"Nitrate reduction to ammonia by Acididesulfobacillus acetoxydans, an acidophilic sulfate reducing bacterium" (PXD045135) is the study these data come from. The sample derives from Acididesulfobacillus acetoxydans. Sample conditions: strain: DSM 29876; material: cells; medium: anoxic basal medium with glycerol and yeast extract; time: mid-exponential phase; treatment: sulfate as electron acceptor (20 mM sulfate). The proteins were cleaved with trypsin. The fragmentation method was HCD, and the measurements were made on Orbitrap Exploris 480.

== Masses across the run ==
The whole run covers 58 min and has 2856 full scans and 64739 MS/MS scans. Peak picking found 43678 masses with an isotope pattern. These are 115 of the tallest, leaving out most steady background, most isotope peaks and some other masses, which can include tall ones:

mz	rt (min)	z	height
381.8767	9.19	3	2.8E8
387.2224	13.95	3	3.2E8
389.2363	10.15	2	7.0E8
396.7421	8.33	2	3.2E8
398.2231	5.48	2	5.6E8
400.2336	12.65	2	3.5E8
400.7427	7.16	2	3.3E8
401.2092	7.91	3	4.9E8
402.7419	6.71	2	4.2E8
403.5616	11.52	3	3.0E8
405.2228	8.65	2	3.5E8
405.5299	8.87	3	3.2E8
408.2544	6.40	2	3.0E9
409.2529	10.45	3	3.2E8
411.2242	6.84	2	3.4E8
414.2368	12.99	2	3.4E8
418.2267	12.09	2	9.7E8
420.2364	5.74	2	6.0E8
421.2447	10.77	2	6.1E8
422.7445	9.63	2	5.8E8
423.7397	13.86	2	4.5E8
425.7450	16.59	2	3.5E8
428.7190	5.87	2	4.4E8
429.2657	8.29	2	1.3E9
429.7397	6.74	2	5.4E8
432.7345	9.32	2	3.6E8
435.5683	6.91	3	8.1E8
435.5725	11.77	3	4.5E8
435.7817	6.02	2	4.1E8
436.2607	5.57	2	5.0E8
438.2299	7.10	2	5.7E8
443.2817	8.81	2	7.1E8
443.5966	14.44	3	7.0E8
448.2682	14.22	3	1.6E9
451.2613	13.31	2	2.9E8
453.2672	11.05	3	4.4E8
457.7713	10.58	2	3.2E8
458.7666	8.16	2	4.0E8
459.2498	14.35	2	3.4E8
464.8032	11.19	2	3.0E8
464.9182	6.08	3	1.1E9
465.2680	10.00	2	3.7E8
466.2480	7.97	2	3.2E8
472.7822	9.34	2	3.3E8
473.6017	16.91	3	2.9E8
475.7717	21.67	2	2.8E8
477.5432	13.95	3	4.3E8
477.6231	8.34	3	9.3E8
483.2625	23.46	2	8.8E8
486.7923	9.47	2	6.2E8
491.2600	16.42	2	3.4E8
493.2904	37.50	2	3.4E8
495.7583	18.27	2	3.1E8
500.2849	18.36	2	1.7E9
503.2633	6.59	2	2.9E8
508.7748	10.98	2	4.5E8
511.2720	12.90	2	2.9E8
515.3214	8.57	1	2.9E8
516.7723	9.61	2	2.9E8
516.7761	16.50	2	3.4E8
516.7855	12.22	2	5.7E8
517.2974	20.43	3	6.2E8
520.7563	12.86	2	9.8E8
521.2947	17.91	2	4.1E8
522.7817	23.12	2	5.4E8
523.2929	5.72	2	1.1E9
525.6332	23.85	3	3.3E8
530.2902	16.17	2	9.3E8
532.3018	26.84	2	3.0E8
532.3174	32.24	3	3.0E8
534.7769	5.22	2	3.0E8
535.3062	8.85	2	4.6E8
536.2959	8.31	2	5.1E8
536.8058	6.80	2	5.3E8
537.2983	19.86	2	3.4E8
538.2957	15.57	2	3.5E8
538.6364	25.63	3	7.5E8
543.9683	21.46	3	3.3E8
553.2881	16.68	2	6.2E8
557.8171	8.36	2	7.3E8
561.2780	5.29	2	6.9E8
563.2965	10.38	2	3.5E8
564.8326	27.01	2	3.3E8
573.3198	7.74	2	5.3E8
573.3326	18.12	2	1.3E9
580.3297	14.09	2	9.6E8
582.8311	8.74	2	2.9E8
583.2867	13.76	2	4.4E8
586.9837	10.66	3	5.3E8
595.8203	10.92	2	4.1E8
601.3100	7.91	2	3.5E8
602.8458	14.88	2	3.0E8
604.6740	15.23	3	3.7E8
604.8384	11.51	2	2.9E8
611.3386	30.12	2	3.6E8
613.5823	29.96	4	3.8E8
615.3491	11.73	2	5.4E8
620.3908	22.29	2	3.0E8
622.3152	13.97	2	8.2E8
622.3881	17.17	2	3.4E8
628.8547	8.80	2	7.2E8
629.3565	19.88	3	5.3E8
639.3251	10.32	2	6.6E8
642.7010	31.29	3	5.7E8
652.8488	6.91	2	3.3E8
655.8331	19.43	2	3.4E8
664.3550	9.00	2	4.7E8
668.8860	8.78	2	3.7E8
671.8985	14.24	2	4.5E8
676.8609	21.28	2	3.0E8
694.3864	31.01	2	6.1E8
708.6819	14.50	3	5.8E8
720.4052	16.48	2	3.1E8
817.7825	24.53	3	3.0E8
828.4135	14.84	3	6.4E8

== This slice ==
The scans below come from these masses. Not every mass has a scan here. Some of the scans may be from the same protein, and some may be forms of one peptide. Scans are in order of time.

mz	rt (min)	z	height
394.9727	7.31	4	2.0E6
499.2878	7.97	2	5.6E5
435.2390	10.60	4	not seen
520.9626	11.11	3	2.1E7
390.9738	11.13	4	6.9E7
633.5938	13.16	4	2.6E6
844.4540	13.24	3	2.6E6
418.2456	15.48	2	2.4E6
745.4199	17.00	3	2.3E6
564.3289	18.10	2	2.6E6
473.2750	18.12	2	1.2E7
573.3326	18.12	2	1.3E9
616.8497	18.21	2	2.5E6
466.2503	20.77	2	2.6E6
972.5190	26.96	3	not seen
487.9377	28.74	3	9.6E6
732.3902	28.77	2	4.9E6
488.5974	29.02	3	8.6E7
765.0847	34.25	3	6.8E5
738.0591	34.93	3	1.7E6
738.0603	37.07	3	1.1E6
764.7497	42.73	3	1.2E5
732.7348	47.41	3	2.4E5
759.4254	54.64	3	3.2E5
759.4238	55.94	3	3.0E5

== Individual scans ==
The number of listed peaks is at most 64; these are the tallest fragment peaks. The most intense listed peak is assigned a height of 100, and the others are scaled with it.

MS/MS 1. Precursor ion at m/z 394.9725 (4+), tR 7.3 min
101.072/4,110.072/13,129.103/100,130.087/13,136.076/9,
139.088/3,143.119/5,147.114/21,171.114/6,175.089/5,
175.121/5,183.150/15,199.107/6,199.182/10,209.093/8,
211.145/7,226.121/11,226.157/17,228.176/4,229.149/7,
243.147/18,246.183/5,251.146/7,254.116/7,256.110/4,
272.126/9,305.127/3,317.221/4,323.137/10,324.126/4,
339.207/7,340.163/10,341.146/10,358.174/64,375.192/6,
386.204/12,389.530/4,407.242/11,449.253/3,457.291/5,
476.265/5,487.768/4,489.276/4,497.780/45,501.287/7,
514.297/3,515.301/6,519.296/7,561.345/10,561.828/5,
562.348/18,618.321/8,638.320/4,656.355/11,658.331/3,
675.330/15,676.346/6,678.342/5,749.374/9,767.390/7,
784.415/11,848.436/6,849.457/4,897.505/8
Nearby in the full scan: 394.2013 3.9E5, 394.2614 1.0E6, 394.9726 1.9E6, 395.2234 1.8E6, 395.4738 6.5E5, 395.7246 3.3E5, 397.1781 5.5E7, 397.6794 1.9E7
Ion assignments: 147.11 (y1 +K); 246.18 (y2 +V); 317.22 (y3 +A); 519.30 (y4 +W(+15.99)); 656.36 (y5 +H); 784.42 (y6 +Q); 897.51 (y7 +L); 449.25 (y7 2+); 497.78 (y8 2+ +P); 561.83 (y9 2+ +K); 407.24 (y10 3+ +P); 243.15 (b2 +NK); 358.17 (b3 +D); 129.10 (y1-H2O); 130.09 (y1-NH3); 501.29 (y4-H2O); 767.39 (y6-NH3); 226.12 (b2-NH3); 340.16 (b3-H2O); 341.15 (b3-NH3); 143.12 (int. AV-CO); 171.11 (int. AV); 183.15 (int. PL-CO); 211.15 (int. PL); 226.16 (int. PK); 339.21 (int. PLQ); 476.27 (int. PLQH); 678.34 (int. PLQHW(+15.99)); 749.37 (int. PLQHW(+15.99)A); 101.07 (Imm-Q); 110.07 (Imm-H)
Putative IDs:
1. NKDPKPLQHW(+15.99)AVK - likely

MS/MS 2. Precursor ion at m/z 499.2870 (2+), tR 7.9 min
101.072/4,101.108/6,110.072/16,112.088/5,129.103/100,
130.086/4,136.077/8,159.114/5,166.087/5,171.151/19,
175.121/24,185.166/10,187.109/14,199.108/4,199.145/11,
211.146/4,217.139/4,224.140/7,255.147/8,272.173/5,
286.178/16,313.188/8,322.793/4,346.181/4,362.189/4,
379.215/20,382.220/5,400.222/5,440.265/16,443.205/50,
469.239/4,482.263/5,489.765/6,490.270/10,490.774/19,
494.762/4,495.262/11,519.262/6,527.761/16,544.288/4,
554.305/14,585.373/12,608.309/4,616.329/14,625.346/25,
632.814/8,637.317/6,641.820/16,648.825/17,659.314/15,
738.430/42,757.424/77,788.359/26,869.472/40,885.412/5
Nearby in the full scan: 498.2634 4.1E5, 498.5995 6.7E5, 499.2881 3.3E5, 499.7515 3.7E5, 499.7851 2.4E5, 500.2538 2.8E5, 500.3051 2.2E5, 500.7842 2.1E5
Ion assignments: 175.12 (y1 +R); 272.17 (y2 +P); 440.27 (y4 +PA); 554.31 (y5 +N); 625.35 (y6 +A); 738.43 (y7 +L); 869.47 (y8 +M); 255.15 (y2-NH3); 101.11 (a1); 490.77 (prec-NH3 2+); 112.09 (Imm-R-NH3)
Putative IDs:
1. KMLANPAPR - near certain

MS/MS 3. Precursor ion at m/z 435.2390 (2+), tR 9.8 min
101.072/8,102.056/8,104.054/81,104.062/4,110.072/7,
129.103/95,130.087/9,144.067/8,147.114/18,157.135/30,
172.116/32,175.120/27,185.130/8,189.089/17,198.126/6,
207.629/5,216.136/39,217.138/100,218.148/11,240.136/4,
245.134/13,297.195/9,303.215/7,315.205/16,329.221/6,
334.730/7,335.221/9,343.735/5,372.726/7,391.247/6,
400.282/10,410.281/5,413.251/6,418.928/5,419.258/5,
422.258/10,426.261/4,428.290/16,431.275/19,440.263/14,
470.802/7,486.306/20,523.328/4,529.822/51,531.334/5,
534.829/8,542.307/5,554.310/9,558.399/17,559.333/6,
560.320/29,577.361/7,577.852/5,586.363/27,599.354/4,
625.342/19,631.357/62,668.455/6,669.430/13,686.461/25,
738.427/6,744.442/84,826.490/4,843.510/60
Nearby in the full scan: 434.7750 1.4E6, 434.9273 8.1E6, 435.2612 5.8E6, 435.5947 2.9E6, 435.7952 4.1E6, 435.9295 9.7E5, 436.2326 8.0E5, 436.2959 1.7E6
Compared with scan 2, this peptide measures about 128.10 Da lighter. The peaks in common include that scan's y1, y4, y5, y6 and y7.
Ion assignments: 175.12 (y1 +R); 440.26 (y4 +PAP); 554.31 (y5 +N); 625.34 (y6 +A); 738.43 (y7 +L); 245.13 (b2 +ML); 217.14 (a2); 104.05 (Imm-M)
Putative IDs:
1. MLANPAPR - near certain
Further peaks fit a co-eluting peptide: MLSKVLAEQKR/3 at m/z 434.93, with 303.22 (y2); 431.28 (y3); 559.33 (b5); 560.32 (y4); 631.36 (y5); 744.44 (y6); 843.51 (y7)

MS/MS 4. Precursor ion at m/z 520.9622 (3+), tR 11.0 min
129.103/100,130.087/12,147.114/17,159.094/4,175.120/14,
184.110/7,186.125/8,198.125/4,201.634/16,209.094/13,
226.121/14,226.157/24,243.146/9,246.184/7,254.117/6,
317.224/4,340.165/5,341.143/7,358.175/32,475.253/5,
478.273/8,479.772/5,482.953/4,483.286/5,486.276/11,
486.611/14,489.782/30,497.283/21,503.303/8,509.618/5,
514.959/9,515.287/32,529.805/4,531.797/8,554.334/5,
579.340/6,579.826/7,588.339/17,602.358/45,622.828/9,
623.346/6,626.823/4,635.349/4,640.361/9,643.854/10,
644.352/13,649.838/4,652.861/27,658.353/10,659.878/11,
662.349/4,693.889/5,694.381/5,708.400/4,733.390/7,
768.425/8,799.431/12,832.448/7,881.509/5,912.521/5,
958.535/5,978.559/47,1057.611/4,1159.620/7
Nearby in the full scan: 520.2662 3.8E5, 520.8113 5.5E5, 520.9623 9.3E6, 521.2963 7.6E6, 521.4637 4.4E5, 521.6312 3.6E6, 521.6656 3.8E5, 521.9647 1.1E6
Ion assignments: 147.11 (y1 +K); 246.18 (y2 +V); 317.22 (y3 +A); 503.30 (y4 +W); 640.36 (y5 +H); 768.43 (y6 +Q); 881.51 (y7 +L); 978.56 (y8 +P); 489.78 (y8 2+); 602.36 (y10 2+ +PK); 659.88 (y11 2+ +D); 482.95 (y12 3+ +K); 243.15 (b2 +NK); 358.18 (b3 +D); 529.81 (b9 2+); 622.83 (b10 2+ +W); 658.35 (b11 2+ +A); 129.10 (y1-H2O); 130.09 (y1-NH3); 486.28 (y4-NH3); 623.35 (y5-NH3); 226.12 (b2-NH3); 340.17 (b3-H2O); 341.14 (b3-NH3); 649.84 (b11-NH3 2+); 514.96 (prec-H2O 3+); 515.29 (prec-NH3 3+); 226.16 (int. PK); 662.35 (int. PLQHW); 159.09 (Imm-W); 483.29 (y12 3+ 13C)
Putative IDs:
1. NKDPKPLQHWAVK - near certain

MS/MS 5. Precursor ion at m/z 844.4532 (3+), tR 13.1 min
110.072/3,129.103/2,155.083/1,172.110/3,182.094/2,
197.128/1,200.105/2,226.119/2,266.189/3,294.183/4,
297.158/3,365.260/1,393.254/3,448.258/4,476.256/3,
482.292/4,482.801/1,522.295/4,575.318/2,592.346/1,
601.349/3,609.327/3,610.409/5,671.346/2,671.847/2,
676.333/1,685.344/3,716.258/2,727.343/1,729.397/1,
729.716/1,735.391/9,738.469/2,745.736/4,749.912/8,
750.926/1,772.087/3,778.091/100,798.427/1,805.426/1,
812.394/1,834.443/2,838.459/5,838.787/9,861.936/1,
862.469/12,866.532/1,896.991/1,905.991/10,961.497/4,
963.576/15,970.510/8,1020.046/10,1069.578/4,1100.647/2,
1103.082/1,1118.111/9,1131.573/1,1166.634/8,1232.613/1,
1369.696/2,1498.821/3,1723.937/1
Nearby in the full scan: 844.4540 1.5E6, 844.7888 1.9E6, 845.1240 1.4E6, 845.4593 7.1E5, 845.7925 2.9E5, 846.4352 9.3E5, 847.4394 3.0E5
Ion assignments: 610.41 (y5); 738.47 (y7 +GA); 866.53 (y8 +Q); 963.58 (y9 +P); 482.29 (y9 2+); 1100.65 (y10 +H); 601.35 (y11 2+ +T); 1498.82 (y14 +PAE); 749.91 (y14 2+); 1723.94 (y16 +PQ); 862.47 (y16 2+); 905.99 (y17 2+ +S); 970.51 (y18 2+ +E); 1020.05 (y19 2+ +V); 1069.58 (y20 2+ +V); 1118.11 (y21 2+ +P); 745.74 (y21 3+); 1166.63 (y22 2+ +P); 778.09 (y22 3+); 200.11 (b2 +QA); 297.16 (b3 +P); 592.35 (b6 +PVV); 129.10 (y1-H2O); 805.43 (y15-NH3 2+); 896.99 (y17-H2O 2+); 961.50 (y18-H2O 2+); 182.09 (b2-H2O); 476.26 (b5-NH3); 575.32 (b6-NH3); 172.11 (a2); 838.46 (prec-H2O 3+); 838.79 (prec-NH3 3+); 197.13 (int. PV); 226.12 (int. PQ); 294.18 (int. PPV); 393.25 (int. PPVV); 522.30 (int. PPVVE); 609.33 (int. PPVVES); 110.07 (Imm-H)
Putative IDs:
1. QAPPVVESPQPAETHPQGAPPLRK - near certain

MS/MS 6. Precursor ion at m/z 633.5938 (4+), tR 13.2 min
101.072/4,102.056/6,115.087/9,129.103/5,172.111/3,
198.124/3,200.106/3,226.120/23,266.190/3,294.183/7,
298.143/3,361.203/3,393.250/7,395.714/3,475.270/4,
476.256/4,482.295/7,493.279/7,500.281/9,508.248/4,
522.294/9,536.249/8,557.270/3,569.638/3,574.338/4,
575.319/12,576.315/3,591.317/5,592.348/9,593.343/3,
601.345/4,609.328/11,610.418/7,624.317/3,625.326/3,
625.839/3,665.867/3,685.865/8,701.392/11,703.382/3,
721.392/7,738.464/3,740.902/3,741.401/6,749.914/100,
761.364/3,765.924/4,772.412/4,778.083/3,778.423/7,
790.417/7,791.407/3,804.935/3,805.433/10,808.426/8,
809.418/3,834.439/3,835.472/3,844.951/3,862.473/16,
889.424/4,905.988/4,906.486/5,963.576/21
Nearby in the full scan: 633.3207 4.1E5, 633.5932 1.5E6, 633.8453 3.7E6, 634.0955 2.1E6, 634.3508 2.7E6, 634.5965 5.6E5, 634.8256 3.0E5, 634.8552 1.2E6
The same neutral mass as scan 5, at another charge and at about the same time. Shared peaks include scan 5's y7, y9, y9 2+, y11 2+, y14 2+, y16 2+, y17 2+ and y22 3+.
Ion assignments: 610.42 (y5); 738.46 (y7 +GA); 963.58 (y9 +PQ); 482.30 (y9 2+); 601.35 (y11 2+ +TH); 665.87 (y12 2+ +E); 701.39 (y13 2+ +A); 749.91 (y14 2+ +P); 500.28 (y14 3+); 862.47 (y16 2+ +PQ); 575.32 (y16 3+); 905.99 (y17 2+ +S); 778.08 (y22 3+); 200.11 (b2 +QA); 493.28 (b5 +PPV); 592.35 (b6 +V); 721.39 (b7 +E); 808.43 (b8 +S); 129.10 (y1-H2O); 740.90 (y14-H2O 2+); 741.40 (y14-NH3 2+); 804.94 (y15-H2O 2+); 805.43 (y15-NH3 2+); 475.27 (b5-H2O); 476.26 (b5-NH3); 574.34 (b6-H2O); 703.38 (b7-H2O); 790.42 (b8-H2O); 791.41 (b8-NH3); 101.07 (a1); 172.11 (a2); 198.12 (int. PQ-CO); 226.12 (int. PQ); 294.18 (int. PPV); 298.14 (int. PAE); 393.25 (int. PPVV); 522.29 (int. PPVVE); 536.25 (int. PAETH); 609.33 (int. PPVVES); 102.06 (Imm-E); 778.42 (y22 3+ 13C); 906.49 (y17 2+ 13C)
Putative IDs:
1. QAPPVVESPQPAETHPQGAPPLRK - very likely

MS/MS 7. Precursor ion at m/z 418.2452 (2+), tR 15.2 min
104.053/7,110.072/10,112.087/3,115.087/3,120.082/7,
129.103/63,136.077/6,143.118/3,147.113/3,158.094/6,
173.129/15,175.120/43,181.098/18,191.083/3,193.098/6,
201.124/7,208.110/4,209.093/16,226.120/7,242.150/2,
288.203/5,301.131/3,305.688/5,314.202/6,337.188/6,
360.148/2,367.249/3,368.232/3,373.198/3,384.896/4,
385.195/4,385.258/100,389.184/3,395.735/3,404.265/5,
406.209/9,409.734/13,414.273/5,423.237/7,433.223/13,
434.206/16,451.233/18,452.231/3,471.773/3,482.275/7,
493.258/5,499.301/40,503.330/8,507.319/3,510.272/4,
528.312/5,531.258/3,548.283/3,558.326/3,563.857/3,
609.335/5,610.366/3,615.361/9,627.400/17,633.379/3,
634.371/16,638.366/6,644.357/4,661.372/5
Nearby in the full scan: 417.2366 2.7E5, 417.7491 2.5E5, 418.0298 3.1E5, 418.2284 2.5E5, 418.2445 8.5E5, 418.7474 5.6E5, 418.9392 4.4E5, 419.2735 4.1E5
Ion assignments: 175.12 (y1 +R); 288.20 (y2 +L); 385.26 (y3 +P); 610.37 (y6 +GAP); 305.69 (y6 2+); 226.12 (b2 +PQ); 451.23 (b5 +GAP); 548.28 (b6 +P); 661.37 (b7 +L); 158.09 (y1-NH3); 367.25 (y3-H2O); 368.23 (y3-NH3); 208.11 (b2-H2O); 209.09 (b2-NH3); 433.22 (b5-H2O); 434.21 (b5-NH3); 531.26 (b6-NH3); 423.24 (a5); 633.38 (a7); 409.73 (prec-NH3 2+); 112.09 (Imm-R-NH3)
Putative IDs:
1. PQGAPPLR - toss-up
2. PQGPAPLR - long shot

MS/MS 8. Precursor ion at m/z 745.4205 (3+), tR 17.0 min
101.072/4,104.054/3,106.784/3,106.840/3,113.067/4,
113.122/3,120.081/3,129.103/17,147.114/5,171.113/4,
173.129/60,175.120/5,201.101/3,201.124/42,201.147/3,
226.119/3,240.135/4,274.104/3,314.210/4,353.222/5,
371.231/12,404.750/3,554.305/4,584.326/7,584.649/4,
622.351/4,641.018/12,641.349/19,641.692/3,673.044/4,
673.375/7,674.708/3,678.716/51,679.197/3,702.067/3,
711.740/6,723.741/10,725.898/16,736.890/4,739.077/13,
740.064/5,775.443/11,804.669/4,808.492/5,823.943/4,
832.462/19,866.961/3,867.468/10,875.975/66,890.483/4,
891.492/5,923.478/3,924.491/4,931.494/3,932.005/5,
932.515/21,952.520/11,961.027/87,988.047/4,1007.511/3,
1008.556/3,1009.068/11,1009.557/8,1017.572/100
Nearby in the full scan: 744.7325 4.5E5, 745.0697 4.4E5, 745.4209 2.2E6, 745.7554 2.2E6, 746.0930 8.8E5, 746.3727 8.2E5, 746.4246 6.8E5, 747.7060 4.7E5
Ion assignments: 175.12 (y1 +R); 808.49 (y6); 404.75 (y6 2+); 554.31 (y9 2+ +SPD); 725.90 (y12 2+ +SQK); 775.44 (y13 2+ +V); 832.46 (y14 2+ +N); 875.98 (y15 2+ +S); 932.52 (y16 2+ +L); 961.03 (y17 2+ +G); 641.02 (y17 3+); 1017.57 (y18 2+ +L); 678.72 (y18 3+); 711.74 (y19 3+ +V); 201.12 (b2 +TV); 314.21 (b3 +L); 371.23 (b4 +G); 673.38 (y11-H2O 2+); 823.94 (y14-NH3 2+); 866.96 (y15-H2O 2+); 867.47 (y15-NH3 2+); 952.52 (y17-NH3 2+); 1008.56 (y18-H2O 2+); 1009.07 (y18-NH3 2+); 353.22 (b4-H2O); 173.13 (a2); 171.11 (int. LG); 101.07 (Imm-Q); 641.35 (y17 3+ 13C)
Putative IDs:
1. TVLGLSNVSQKSPDRHLINR - near certain

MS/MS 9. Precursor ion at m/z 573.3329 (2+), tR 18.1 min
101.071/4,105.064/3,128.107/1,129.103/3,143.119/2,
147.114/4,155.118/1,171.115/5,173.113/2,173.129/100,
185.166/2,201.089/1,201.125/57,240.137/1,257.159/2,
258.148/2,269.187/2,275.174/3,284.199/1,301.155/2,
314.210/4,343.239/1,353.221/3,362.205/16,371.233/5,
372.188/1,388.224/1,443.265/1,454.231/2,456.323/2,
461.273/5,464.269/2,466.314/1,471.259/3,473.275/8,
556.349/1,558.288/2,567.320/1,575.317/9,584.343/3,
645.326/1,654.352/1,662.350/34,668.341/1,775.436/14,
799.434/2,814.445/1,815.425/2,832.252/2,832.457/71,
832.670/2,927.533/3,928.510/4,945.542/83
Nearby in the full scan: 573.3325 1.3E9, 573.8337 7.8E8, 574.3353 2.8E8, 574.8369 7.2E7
Against scan 8, the neutral mass is about 1088.59 Da lighter. Shared peaks include scan 8's b2, b3 and b4. Moved by the same mass, divided by the ion's charge: scan 8's y16 2+ to 388.22 (y7 2+ here), y18 2+ to 473.28 (y9 2+ here).
Ion assignments: 147.11 (y1 +K); 275.17 (y2 +Q); 362.21 (y3 +S); 461.27 (y4 +V); 575.32 (y5 +N); 662.35 (y6 +S); 775.44 (y7 +L); 388.22 (y7 2+); 832.46 (y8 +G); 945.54 (y9 +L); 473.28 (y9 2+); 201.13 (b2 +TV); 314.21 (b3 +L); 371.23 (b4 +G); 129.10 (y1-H2O); 258.15 (y2-NH3); 443.27 (y4-H2O); 558.29 (y5-NH3); 645.33 (y6-NH3); 814.45 (y8-H2O); 815.43 (y8-NH3); 927.53 (y9-H2O); 928.51 (y9-NH3); 464.27 (y9-H2O 2+); 353.22 (b4-H2O); 173.13 (a2); 343.24 (a4); 143.12 (int. LG-CO); 171.12 (int. LG); 284.20 (int. LGL); 301.16 (int. SNV); 372.19 (int. GLSN); 101.07 (Imm-Q)
Putative IDs:
1. TVLGLSNVSQK - near certain

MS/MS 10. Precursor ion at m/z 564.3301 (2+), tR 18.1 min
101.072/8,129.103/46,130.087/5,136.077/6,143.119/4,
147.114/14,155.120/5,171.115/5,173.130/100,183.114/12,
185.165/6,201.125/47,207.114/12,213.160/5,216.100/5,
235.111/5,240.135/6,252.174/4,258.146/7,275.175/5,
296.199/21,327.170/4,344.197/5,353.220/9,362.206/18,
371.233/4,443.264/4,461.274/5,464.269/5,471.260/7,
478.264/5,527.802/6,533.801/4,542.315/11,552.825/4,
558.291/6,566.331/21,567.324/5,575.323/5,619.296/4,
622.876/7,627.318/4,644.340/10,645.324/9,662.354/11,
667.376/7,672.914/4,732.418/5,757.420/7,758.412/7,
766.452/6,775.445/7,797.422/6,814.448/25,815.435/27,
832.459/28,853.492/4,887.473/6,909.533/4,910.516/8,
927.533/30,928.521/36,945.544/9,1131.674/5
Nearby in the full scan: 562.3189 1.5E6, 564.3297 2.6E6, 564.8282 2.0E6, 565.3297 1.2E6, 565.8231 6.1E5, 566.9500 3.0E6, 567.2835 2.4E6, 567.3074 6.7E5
Ion assignments: 147.11 (y1 +K); 275.18 (y2 +Q); 362.21 (y3 +S); 461.27 (y4 +V); 575.32 (y5 +N); 644.34 (y6 +S(-18.01)); 757.42 (y7 +L); 814.45 (y8 +G); 927.53 (y9 +L); 464.27 (y9 2+); 201.13 (b2 +TV); 371.23 (b4 +LG); 667.38 (b7 +LS(-18.01)N); 766.45 (b8 +V); 853.49 (b9 +S); 129.10 (y1-H2O); 130.09 (y1-NH3); 258.15 (y2-NH3); 344.20 (y3-H2O); 443.26 (y4-H2O); 558.29 (y5-NH3); 627.32 (y6-NH3); 797.42 (y8-NH3); 909.53 (y9-H2O); 910.52 (y9-NH3); 183.11 (b2-H2O); 296.20 (b3-H2O); 353.22 (b4-H2O); 173.13 (a2); 143.12 (int. LG-CO); 171.12 (int. LG); 185.17 (int. VL-CO); 213.16 (int. VL); 216.10 (int. SQ); 240.14 (int. GLS(-18.01)); 101.07 (Imm-Q)
Putative IDs:
1. TVLGLS(-18.01)NVSQK - long shot

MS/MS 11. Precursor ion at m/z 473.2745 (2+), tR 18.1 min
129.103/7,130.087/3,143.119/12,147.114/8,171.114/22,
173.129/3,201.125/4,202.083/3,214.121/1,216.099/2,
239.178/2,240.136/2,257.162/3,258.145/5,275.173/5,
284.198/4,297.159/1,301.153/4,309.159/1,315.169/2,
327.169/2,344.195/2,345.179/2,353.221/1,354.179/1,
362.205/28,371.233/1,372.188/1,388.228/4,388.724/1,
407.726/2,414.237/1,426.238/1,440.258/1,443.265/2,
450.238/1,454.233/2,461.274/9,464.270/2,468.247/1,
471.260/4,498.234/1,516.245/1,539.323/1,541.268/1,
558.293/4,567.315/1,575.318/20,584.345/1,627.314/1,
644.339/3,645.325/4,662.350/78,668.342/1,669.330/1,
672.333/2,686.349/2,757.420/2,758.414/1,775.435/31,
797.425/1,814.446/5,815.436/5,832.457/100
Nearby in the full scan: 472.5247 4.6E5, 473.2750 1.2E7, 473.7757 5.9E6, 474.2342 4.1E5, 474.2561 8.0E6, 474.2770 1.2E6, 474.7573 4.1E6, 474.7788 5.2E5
Relative to scan 9, this peptide measures about 200.12 Da lighter. The two peak together, so the shorter may have broken off the longer in the ion source. The peaks in common include scan 9's y1, y2, y3, y4, y5, y6, y7 and y8. Shifted by that mass: that scan's b4 to 171.11 (b2 here).
Ion assignments: 147.11 (y1 +K); 275.17 (y2 +Q); 362.21 (y3 +S); 461.27 (y4 +V); 575.32 (y5 +N); 662.35 (y6 +S); 775.44 (y7 +L); 832.46 (y8 +G); 171.11 (b2 +LG); 284.20 (b3 +L); 371.23 (b4 +S); 584.35 (b6 +NV); 129.10 (y1-H2O); 130.09 (y1-NH3); 257.16 (y2-H2O); 258.15 (y2-NH3); 344.20 (y3-H2O); 345.18 (y3-NH3); 443.27 (y4-H2O); 558.29 (y5-NH3); 644.34 (y6-H2O); 645.33 (y6-NH3); 757.42 (y7-H2O); 758.41 (y7-NH3); 814.45 (y8-H2O); 815.44 (y8-NH3); 407.73 (y8-H2O 2+); 353.22 (b4-H2O); 468.25 (b5-NH3); 567.32 (b6-NH3); 143.12 (a2); 464.27 (prec-H2O 2+); 173.13 (int. LS-CO); 201.13 (int. LS); 202.08 (int. SN); 214.12 (int. NV); 216.10 (int. SQ); 297.16 (int. LSN-H2O); 301.15 (int. SNV); 315.17 (int. LSN); 372.19 (int. GLSN); 414.24 (int. LSNV)
Putative IDs:
1. LGLSNVSQK - near certain

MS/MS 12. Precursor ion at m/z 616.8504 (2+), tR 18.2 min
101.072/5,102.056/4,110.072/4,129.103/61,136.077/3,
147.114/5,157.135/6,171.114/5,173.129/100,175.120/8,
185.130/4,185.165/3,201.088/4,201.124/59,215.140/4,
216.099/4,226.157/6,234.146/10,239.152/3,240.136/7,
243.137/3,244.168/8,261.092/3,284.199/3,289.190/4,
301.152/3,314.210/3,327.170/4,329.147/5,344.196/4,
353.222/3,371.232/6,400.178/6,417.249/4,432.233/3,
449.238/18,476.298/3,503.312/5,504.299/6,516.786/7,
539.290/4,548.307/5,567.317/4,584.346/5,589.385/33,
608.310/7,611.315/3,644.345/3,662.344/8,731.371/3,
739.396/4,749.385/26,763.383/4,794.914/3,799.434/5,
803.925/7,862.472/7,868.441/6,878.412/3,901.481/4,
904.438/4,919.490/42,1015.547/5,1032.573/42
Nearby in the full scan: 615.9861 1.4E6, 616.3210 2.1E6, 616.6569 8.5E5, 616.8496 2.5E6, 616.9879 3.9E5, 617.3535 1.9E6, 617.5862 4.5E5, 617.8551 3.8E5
Relative to scan 9, the neutral mass is about 87.04 Da heavier. Shared peaks include that scan's b2, b3 and b4. Shifted by that mass: that scan's y1 to 234.15 (y2 here), y3 to 449.24 (y4 here), y4 to 548.31 (y5 here), y5 to 662.34 (y6 here), y6 to 749.39 (y7 here).
Ion assignments: 234.15 (y2 +KS); 449.24 (y4 +SQ); 548.31 (y5 +V); 662.34 (y6 +N); 749.39 (y7 +S); 862.47 (y8 +L); 919.49 (y9 +G); 1032.57 (y10 +L); 516.79 (y10 2+); 201.12 (b2 +TV); 314.21 (b3 +L); 371.23 (b4 +G); 344.20 (y3-H2O); 644.35 (y6-H2O); 731.37 (y7-H2O); 901.48 (y9-H2O); 1015.55 (y10-NH3); 353.22 (b4-H2O); 173.13 (a2); 171.11 (int. LG); 216.10 (int. SQ); 284.20 (int. LGL); 301.15 (int. SNV); 101.07 (Imm-Q)
Putative IDs:
1. TVLGLSNVSQKS - near certain

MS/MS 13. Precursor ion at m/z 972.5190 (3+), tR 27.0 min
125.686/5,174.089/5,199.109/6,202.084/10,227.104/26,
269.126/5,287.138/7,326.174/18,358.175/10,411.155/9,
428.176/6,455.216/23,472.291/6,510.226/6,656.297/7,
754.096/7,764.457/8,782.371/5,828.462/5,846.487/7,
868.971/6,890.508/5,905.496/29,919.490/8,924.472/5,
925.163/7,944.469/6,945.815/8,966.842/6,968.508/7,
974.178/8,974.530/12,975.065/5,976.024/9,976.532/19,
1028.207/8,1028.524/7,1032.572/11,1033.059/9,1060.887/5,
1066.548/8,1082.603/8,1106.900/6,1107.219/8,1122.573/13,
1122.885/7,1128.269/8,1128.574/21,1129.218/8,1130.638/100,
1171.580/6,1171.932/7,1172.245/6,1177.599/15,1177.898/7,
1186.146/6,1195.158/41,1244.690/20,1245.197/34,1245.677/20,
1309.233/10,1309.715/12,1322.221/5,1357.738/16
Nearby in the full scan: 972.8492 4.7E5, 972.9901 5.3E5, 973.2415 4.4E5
Ion assignments: 472.29 (y4); 828.46 (y7 +NLE); 868.97 (y15 2+); 919.49 (y16 2+ +T); 976.02 (y17 2+ +L); 1032.57 (y18 2+ +I); 1130.64 (y20 2+ +PV); 1195.16 (y21 2+ +E); 1244.69 (y22 2+ +V); 1309.23 (y23 2+ +E); 1357.74 (y24 2+ +P); 905.50 (y24 3+); 202.08 (b2 +SN); 428.18 (b4 +PE); 656.30 (b6 +VE); 1186.15 (y21-H2O 2+); 411.16 (b4-NH3); 510.23 (b5-NH3); 174.09 (a2); 966.84 (prec-NH3 3+); 269.13 (int. TGQ-H2O); 287.14 (int. TGQ); 326.17 (int. PEV); 455.22 (int. PEVE); 976.53 (y17 2+ 13C); 1245.20 (y22 2+ 13C)
Putative IDs:
1. SNPEVEPVILTGQSRTHLENLEPLSR - very likely

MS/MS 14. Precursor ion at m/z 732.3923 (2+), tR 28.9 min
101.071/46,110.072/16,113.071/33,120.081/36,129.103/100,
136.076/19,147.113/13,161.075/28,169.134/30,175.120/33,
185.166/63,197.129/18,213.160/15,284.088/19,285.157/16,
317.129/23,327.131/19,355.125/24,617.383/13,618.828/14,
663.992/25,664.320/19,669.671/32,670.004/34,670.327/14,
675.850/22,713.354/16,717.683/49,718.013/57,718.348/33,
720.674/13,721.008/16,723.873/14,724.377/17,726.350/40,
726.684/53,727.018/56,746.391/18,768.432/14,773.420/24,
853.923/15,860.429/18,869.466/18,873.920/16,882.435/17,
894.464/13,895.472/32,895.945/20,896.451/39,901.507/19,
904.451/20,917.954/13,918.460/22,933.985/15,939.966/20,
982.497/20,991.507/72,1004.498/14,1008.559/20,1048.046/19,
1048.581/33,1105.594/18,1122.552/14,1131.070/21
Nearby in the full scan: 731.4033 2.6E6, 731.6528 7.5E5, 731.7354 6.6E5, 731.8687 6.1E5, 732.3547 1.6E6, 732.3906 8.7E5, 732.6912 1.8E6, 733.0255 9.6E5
Ion assignments: 175.12 (y1 +R); 773.42 (y7); 901.51 (y8 +K); 1048.58 (y9 +F); 618.83 (y11 2+ +GM); 675.85 (y12 2+ +N); 285.16 (b3 +ING); 723.87 (prec-NH3 2+); 120.08 (Imm-F); 724.38 (prec-NH3 2+ 13C)
Putative IDs:
1. INGMFKDIGEALR - very likely

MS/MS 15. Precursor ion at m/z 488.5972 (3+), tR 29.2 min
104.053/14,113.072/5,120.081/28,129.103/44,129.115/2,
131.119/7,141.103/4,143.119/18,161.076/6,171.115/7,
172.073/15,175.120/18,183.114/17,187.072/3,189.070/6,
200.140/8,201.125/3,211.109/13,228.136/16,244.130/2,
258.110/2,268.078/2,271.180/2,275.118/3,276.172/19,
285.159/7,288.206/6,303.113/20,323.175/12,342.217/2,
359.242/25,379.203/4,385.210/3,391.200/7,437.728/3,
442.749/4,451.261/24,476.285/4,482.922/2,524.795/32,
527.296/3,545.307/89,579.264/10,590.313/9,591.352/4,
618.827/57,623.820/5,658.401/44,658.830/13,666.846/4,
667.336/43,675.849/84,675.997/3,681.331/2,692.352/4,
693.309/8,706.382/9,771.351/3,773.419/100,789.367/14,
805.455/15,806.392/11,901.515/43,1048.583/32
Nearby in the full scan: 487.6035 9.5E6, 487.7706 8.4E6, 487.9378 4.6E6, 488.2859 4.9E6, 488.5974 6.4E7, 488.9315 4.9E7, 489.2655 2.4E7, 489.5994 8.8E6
The same neutral mass as scan 14, in a different charge state and at about the same time. Recurring here: that scan's b3, y1, y7, y8, y9, y11 2+ and y12 2+.
Ion assignments: 175.12 (y1 +R); 288.21 (y2 +L); 359.24 (y3 +A); 545.31 (y5 +GE); 773.42 (y7 +DI); 901.52 (y8 +K); 451.26 (y8 2+); 1048.58 (y9 +F); 524.80 (y9 2+); 590.31 (y10 2+ +M); 618.83 (y11 2+ +G); 675.85 (y12 2+ +N); 228.14 (b2 +IN); 285.16 (b3 +G); 806.39 (b7); 271.18 (y2-NH3); 342.22 (y3-NH3); 527.30 (y5-H2O); 442.75 (y8-NH3 2+); 666.85 (y12-H2O 2+); 667.34 (y12-NH3 2+); 211.11 (b2-NH3); 789.37 (b7-NH3); 200.14 (a2); 482.92 (prec-NH3 3+); 143.12 (int. IG-CO); 161.08 (int. GM-CO); 171.12 (int. IG); 172.07 (int. NG); 187.07 (int. GE); 189.07 (int. GM); 244.13 (int. KD); 258.11 (int. GEA); 276.17 (int. FK); 303.11 (int. NGM); 391.20 (int. FKD); 104.05 (Imm-M); 120.08 (Imm-F); 129.12 (Imm-R)
Putative IDs:
1. INGMFKDIGEALR - near certain

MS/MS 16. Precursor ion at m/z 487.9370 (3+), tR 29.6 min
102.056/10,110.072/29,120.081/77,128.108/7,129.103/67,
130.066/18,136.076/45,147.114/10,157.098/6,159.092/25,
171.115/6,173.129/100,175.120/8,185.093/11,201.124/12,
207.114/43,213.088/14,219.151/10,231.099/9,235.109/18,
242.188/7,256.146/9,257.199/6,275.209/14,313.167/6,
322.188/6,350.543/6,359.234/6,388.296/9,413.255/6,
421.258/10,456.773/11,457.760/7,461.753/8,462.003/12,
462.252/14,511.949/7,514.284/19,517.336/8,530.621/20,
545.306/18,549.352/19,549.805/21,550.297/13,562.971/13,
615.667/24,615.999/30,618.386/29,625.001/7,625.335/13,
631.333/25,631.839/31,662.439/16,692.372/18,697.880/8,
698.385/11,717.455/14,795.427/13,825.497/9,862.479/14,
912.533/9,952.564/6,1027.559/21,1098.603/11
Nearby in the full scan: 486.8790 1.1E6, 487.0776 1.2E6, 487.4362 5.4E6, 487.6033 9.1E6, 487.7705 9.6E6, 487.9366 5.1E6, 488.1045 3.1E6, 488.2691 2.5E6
Ion assignments: 175.12 (y1 +R); 322.19 (y2 +F); 421.26 (y3 +V); 549.35 (y4 +K); 662.44 (y5 +L); 825.50 (y6 +Y); 413.26 (y6 2+); 912.53 (y7 +S); 456.77 (y7 2+); 1027.56 (y8 +D); 514.28 (y8 2+); 1098.60 (y9 +A); 549.81 (y9 2+); 631.33 (y10 2+ +Y); 201.12 (b2 +SI); 173.13 (a2); 120.08 (Imm-F); 136.08 (Imm-Y); 631.84 (y10 2+ 13C)
Putative IDs:
1. SIYADSYLKVFR - very likely

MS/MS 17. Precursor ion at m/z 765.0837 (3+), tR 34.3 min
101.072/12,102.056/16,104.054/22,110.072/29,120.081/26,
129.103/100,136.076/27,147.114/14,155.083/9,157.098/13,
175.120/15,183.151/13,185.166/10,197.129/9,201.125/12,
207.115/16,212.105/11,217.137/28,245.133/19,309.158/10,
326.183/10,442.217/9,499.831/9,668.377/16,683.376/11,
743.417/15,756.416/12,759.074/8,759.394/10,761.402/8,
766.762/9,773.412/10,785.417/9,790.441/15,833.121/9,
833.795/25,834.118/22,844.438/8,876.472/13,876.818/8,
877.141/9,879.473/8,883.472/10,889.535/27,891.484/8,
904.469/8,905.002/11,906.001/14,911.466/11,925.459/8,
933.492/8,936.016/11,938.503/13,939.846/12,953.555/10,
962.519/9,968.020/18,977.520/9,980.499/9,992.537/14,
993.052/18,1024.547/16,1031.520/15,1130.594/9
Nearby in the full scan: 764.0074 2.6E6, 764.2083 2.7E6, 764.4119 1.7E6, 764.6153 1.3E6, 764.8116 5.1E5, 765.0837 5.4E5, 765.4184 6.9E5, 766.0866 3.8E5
Ion assignments: 175.12 (y1 +R); 773.41 (y7); 911.47 (y16 2+); 968.02 (y17 2+ +I); 1024.55 (y18 2+ +I); 683.38 (y18 3+); 245.13 (b2 +MI); 879.47 (y16-CH4SO 2+); 936.02 (y17-CH4SO 2+); 217.14 (a2); 743.42 (prec-CH4SO 3+); 759.07 (prec-NH3 3+); 102.06 (Imm-E); 104.05 (Imm-M); 120.08 (Imm-F)
Putative IDs:
1. MIIIGERINGM(+15.99)FKDIGEALR selected as M+1 - likely

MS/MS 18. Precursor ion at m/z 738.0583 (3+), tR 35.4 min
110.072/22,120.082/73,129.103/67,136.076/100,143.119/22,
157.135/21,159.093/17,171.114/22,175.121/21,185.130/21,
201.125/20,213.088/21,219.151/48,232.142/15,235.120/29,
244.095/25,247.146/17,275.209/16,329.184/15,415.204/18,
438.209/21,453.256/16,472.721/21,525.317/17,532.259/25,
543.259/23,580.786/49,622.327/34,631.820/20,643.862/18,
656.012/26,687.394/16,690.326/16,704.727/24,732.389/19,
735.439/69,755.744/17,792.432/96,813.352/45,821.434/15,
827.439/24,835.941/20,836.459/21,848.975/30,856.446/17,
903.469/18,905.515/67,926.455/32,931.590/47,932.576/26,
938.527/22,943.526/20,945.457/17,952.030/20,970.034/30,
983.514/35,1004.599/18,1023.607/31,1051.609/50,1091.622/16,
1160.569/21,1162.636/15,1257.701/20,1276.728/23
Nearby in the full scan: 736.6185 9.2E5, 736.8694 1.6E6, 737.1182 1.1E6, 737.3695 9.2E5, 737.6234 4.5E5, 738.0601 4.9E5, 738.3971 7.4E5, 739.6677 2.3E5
Ion assignments: 275.21 (y2 +KK); 622.33 (y5 +TMD); 792.43 (y7 +GL); 905.52 (y8 +I); 453.26 (y8 2+); 1004.60 (y9 +V); 1091.62 (y10 +S); 983.51 (y18 2+); 656.01 (y18 3+); 247.15 (b2 +VF); 129.10 (y1-H2O); 219.15 (a2); 732.39 (prec-NH3 3+); 415.20 (int. PM(+15.99)AV); 543.26 (int. PM(+15.99)AVQ); 120.08 (Imm-F)
Putative IDs:
1. VFPM(+15.99)AVQFNASVIGLTMDKK - very likely

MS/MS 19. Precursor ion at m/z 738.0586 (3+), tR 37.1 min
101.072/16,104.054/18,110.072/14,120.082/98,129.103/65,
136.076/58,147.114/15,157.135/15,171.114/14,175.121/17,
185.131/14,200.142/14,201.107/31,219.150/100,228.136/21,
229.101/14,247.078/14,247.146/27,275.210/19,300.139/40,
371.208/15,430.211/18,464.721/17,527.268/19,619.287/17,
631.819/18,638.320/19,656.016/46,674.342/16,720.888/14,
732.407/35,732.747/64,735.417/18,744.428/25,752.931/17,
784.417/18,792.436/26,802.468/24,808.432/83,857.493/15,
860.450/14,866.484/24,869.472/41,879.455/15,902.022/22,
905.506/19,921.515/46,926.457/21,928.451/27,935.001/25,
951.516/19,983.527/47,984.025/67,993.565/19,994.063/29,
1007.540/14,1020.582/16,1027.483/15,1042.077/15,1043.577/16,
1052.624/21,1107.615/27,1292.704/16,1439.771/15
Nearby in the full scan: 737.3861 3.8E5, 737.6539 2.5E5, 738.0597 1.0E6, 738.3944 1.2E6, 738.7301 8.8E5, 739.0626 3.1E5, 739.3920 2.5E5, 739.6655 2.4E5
The same precursor as scan 18, but 2 min later. A modification may sit on another residue here, which would move the fragments between the two sites. Shared peaks include that scan's b2, y2, y18 2+ and y18 3+.
Ion assignments: 147.11 (y1 +K); 275.21 (y2 +K); 638.32 (y5 +TM(+15.99)D); 808.43 (y7 +GL); 921.52 (y8 +I); 1020.58 (y9 +V); 1107.62 (y10 +S); 1292.70 (y12 +NA); 1439.77 (y13 +F); 784.42 (y14 2+ +Q); 869.47 (y16 2+ +AV); 935.00 (y17 2+ +M); 983.53 (y18 2+ +P); 656.02 (y18 3+); 247.15 (b2 +VF); 129.10 (y1-H2O); 744.43 (y7-CH4SO); 951.52 (y18-CH4SO 2+); 219.15 (a2); 300.14 (int. PMA); 527.27 (int. PMAVQ); 674.34 (int. PMAVQF); 101.07 (Imm-Q); 104.05 (Imm-M); 120.08 (Imm-F); 984.03 (y18 2+ 13C)
Putative IDs:
1. VFPMAVQFNASVIGLTM(+15.99)DKK - near certain

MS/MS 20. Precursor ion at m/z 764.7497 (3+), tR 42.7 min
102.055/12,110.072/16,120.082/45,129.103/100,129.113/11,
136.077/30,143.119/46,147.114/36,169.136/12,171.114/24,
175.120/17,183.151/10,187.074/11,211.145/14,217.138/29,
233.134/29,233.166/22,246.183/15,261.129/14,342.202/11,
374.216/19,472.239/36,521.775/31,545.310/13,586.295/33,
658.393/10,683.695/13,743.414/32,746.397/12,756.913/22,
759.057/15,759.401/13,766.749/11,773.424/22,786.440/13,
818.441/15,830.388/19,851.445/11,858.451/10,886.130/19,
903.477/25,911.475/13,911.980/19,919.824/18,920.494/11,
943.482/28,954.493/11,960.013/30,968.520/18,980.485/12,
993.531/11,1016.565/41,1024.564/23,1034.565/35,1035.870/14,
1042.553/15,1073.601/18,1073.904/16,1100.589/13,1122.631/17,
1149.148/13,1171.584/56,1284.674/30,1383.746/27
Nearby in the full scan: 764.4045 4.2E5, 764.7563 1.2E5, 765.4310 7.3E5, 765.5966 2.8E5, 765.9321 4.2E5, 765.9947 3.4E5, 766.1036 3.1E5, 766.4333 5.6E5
Against scan 15, the neutral mass is about 828.46 Da heavier. Shared peaks include that scan's y1, y5 and y7.
Ion assignments: 175.12 (y1 +R); 545.31 (y5); 658.39 (y6 +I); 773.42 (y7 +D); 903.48 (y16 2+); 960.01 (y17 2+ +I); 1016.57 (y18 2+ +I); 261.13 (b2 +M(+15.99)I); 374.22 (b3 +I); 233.13 (a2); 102.06 (Imm-E); 120.08 (Imm-F); 129.11 (Imm-R)
Putative IDs:
1. M(+15.99)IIIGERINGMFKDIGEALR - very likely
Further peaks fit a co-eluting peptide: RGDAAEMVLVELVK/2 at m/z 765.43, with 147.11 (y1); 246.18 (y2); 830.39 (b8); 943.48 (b9); 1171.58 (b11); 1284.67 (b12); 1383.75 (b13)

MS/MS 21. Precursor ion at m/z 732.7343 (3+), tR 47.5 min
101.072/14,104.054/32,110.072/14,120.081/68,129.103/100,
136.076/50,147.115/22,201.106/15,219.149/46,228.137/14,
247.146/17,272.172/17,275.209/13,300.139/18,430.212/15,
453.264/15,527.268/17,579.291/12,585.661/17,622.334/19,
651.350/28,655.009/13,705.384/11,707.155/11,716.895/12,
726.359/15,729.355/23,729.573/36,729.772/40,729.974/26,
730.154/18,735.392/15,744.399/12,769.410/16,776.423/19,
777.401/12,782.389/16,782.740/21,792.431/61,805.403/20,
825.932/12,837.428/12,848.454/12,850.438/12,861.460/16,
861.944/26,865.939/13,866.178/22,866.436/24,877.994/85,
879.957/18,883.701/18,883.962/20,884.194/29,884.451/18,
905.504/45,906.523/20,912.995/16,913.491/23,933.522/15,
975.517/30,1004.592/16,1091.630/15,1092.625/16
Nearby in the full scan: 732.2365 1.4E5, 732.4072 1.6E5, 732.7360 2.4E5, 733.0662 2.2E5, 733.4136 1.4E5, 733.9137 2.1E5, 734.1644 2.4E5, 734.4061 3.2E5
Against scan 18, the neutral mass is about 15.97 Da lighter. Recurring here: scan 18's b2, y2, y5, y7, y8, y8 2+, y9 and y10. Moved by the same mass, divided by the ion's charge: scan 18's y18 2+ to 975.52.
Ion assignments: 147.12 (y1 +K); 275.21 (y2 +K); 622.33 (y5 +TMD); 792.43 (y7 +GL); 905.50 (y8 +I); 453.26 (y8 2+); 1004.59 (y9 +V); 1091.63 (y10 +S); 776.42 (y14 2+); 825.93 (y15 2+ +V); 861.46 (y16 2+ +A); 975.52 (y18 2+ +PM); 247.15 (b2 +VF); 129.10 (y1-H2O); 219.15 (a2); 300.14 (int. PMA); 430.21 (int. MAVQ); 527.27 (int. PMAVQ); 101.07 (Imm-Q); 104.05 (Imm-M); 120.08 (Imm-F); 1092.63 (y10 13C)
Putative IDs:
1. VFPMAVQFNASVIGLTMDKK - very likely

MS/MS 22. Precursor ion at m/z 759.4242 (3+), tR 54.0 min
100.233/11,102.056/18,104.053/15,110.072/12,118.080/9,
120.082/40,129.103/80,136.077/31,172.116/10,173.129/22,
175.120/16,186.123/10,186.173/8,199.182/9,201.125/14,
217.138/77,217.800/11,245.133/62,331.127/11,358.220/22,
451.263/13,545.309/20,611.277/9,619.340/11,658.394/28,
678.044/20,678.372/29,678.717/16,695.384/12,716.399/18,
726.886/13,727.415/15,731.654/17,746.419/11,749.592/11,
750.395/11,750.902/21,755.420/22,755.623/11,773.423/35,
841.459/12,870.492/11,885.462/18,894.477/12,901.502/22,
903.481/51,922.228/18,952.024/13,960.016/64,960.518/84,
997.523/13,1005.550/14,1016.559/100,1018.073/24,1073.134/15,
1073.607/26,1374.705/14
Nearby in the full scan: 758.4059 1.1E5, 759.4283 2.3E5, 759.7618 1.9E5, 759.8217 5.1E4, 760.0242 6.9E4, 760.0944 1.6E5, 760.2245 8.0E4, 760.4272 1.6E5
Compared with scan 20, the neutral mass is about 15.98 Da lighter. Shared peaks include that scan's y1, y5, y6, y7, y16 2+, y17 2+ and y18 2+.
Ion assignments: 175.12 (y1 +R); 545.31 (y5); 658.39 (y6 +I); 773.42 (y7 +D); 901.50 (y8 +K); 451.26 (y8 2+); 903.48 (y16 2+); 960.02 (y17 2+ +I); 1016.56 (y18 2+ +I); 678.04 (y18 3+); 245.13 (b2 +MI); 358.22 (b3 +I); 755.42 (y7-H2O); 894.48 (y16-H2O 2+); 217.14 (a2); 102.06 (Imm-E); 104.05 (Imm-M); 120.08 (Imm-F); 960.52 (y17 2+ 13C)
Putative IDs:
1. MIIIGERINGMFKDIGEALR - very likely

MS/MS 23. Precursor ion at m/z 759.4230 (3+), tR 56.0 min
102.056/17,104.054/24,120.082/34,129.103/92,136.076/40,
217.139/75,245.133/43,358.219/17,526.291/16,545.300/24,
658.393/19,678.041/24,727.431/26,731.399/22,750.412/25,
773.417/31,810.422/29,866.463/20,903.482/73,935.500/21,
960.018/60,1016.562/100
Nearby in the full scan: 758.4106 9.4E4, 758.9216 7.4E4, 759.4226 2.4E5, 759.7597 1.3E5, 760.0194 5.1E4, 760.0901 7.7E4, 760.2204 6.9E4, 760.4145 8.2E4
Same precursor as scan 22, but 2 min later. The peaks in common include that scan's b3, y5, y6, y7, y16 2+, y17 2+, y18 2+ and y18 3+.
Ion assignments: 545.30 (y5); 658.39 (y6 +I); 773.42 (y7 +D); 903.48 (y16 2+); 960.02 (y17 2+ +I); 1016.56 (y18 2+ +I); 678.04 (y18 3+); 245.13 (b2 +MI); 358.22 (b3 +I); 866.46 (b15 2+); 217.14 (a2); 102.06 (Imm-E); 104.05 (Imm-M); 120.08 (Imm-F)
Putative IDs:
1. MIIIGERINGMFKDIGEALR - very likely

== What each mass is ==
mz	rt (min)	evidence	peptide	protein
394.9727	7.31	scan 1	NKDPKPLQHW(+15.99)AVK (uncertain)	Dihydropteroate synthase, DHPS (A0A8S0XC08), if the peptide is right
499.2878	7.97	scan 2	KMLANPAPR	Dihydropteroate synthase, DHPS (A0A8S0XC08)
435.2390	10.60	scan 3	MLANPAPR	Dihydropteroate synthase, DHPS (A0A8S0XC08)
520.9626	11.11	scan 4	NKDPKPLQHWAVK	Dihydropteroate synthase, DHPS (A0A8S0XC08)
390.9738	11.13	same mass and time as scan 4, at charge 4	NKDPKPLQHWAVK	Dihydropteroate synthase, DHPS (A0A8S0XC08)
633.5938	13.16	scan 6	QAPPVVESPQPAETHPQGAPPLRK	ATPase, AAA-type, core (A0A8S0X5U7)
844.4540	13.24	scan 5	QAPPVVESPQPAETHPQGAPPLRK	ATPase, AAA-type, core (A0A8S0X5U7)
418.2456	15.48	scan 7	PQGAPPLR (uncertain)	ATPase, AAA-type, core (A0A8S0X5U7), if the peptide is right
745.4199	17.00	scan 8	TVLGLSNVSQKSPDRHLINR	Dihydropteroate synthase, DHPS (A0A8S0XC08)
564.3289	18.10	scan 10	TVLGLS(-18.01)NVSQK (only a guess)	Dihydropteroate synthase, DHPS (A0A8S0XC08), if the peptide is right
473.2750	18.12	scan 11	LGLSNVSQK	Dihydropteroate synthase, DHPS (A0A8S0XC08)
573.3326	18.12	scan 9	TVLGLSNVSQK	Dihydropteroate synthase, DHPS (A0A8S0XC08)
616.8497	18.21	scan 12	TVLGLSNVSQKS	Dihydropteroate synthase, DHPS (A0A8S0XC08)
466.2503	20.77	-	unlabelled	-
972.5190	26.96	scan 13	SNPEVEPVILTGQSRTHLENLEPLSR	Ferredoxin (A0A8S0W3F2)
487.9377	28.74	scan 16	SIYADSYLKVFR	Dihydropteroate synthase, DHPS (A0A8S0XC08)
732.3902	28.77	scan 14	INGMFKDIGEALR	Dihydropteroate synthase, DHPS (A0A8S0XC08)
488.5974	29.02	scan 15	INGMFKDIGEALR	Dihydropteroate synthase, DHPS (A0A8S0XC08)
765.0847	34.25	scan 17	MIIIGERINGM(+15.99)FKDIGEALR selected as M+1 (uncertain)	Dihydropteroate synthase, DHPS (A0A8S0XC08), if the peptide is right
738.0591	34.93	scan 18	VFPM(+15.99)AVQFNASVIGLTMDKK	Dihydropteroate synthase, DHPS (A0A8S0XC08)
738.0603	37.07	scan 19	VFPMAVQFNASVIGLTM(+15.99)DKK	Dihydropteroate synthase, DHPS (A0A8S0XC08)
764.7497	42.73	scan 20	M(+15.99)IIIGERINGMFKDIGEALR	Dihydropteroate synthase, DHPS (A0A8S0XC08)
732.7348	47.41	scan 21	VFPMAVQFNASVIGLTMDKK	Dihydropteroate synthase, DHPS (A0A8S0XC08)
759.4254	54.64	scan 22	MIIIGERINGMFKDIGEALR	Dihydropteroate synthase, DHPS (A0A8S0XC08)
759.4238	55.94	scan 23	MIIIGERINGMFKDIGEALR	Dihydropteroate synthase, DHPS (A0A8S0XC08)

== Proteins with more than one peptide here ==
- Scans 2, 3, 4, 8, 9, 11, 12, 14, 15, 16, 18, 19, 20, 21, 22 and 23: 11 peptides of Dihydropteroate synthase, DHPS (DEACI_1300, A0A8S0XC08). These scans cover residues 1-33, 110-129, 186-214 and 251-262 of its 264 residues. Scans 1, 10 and 17 may belong here too.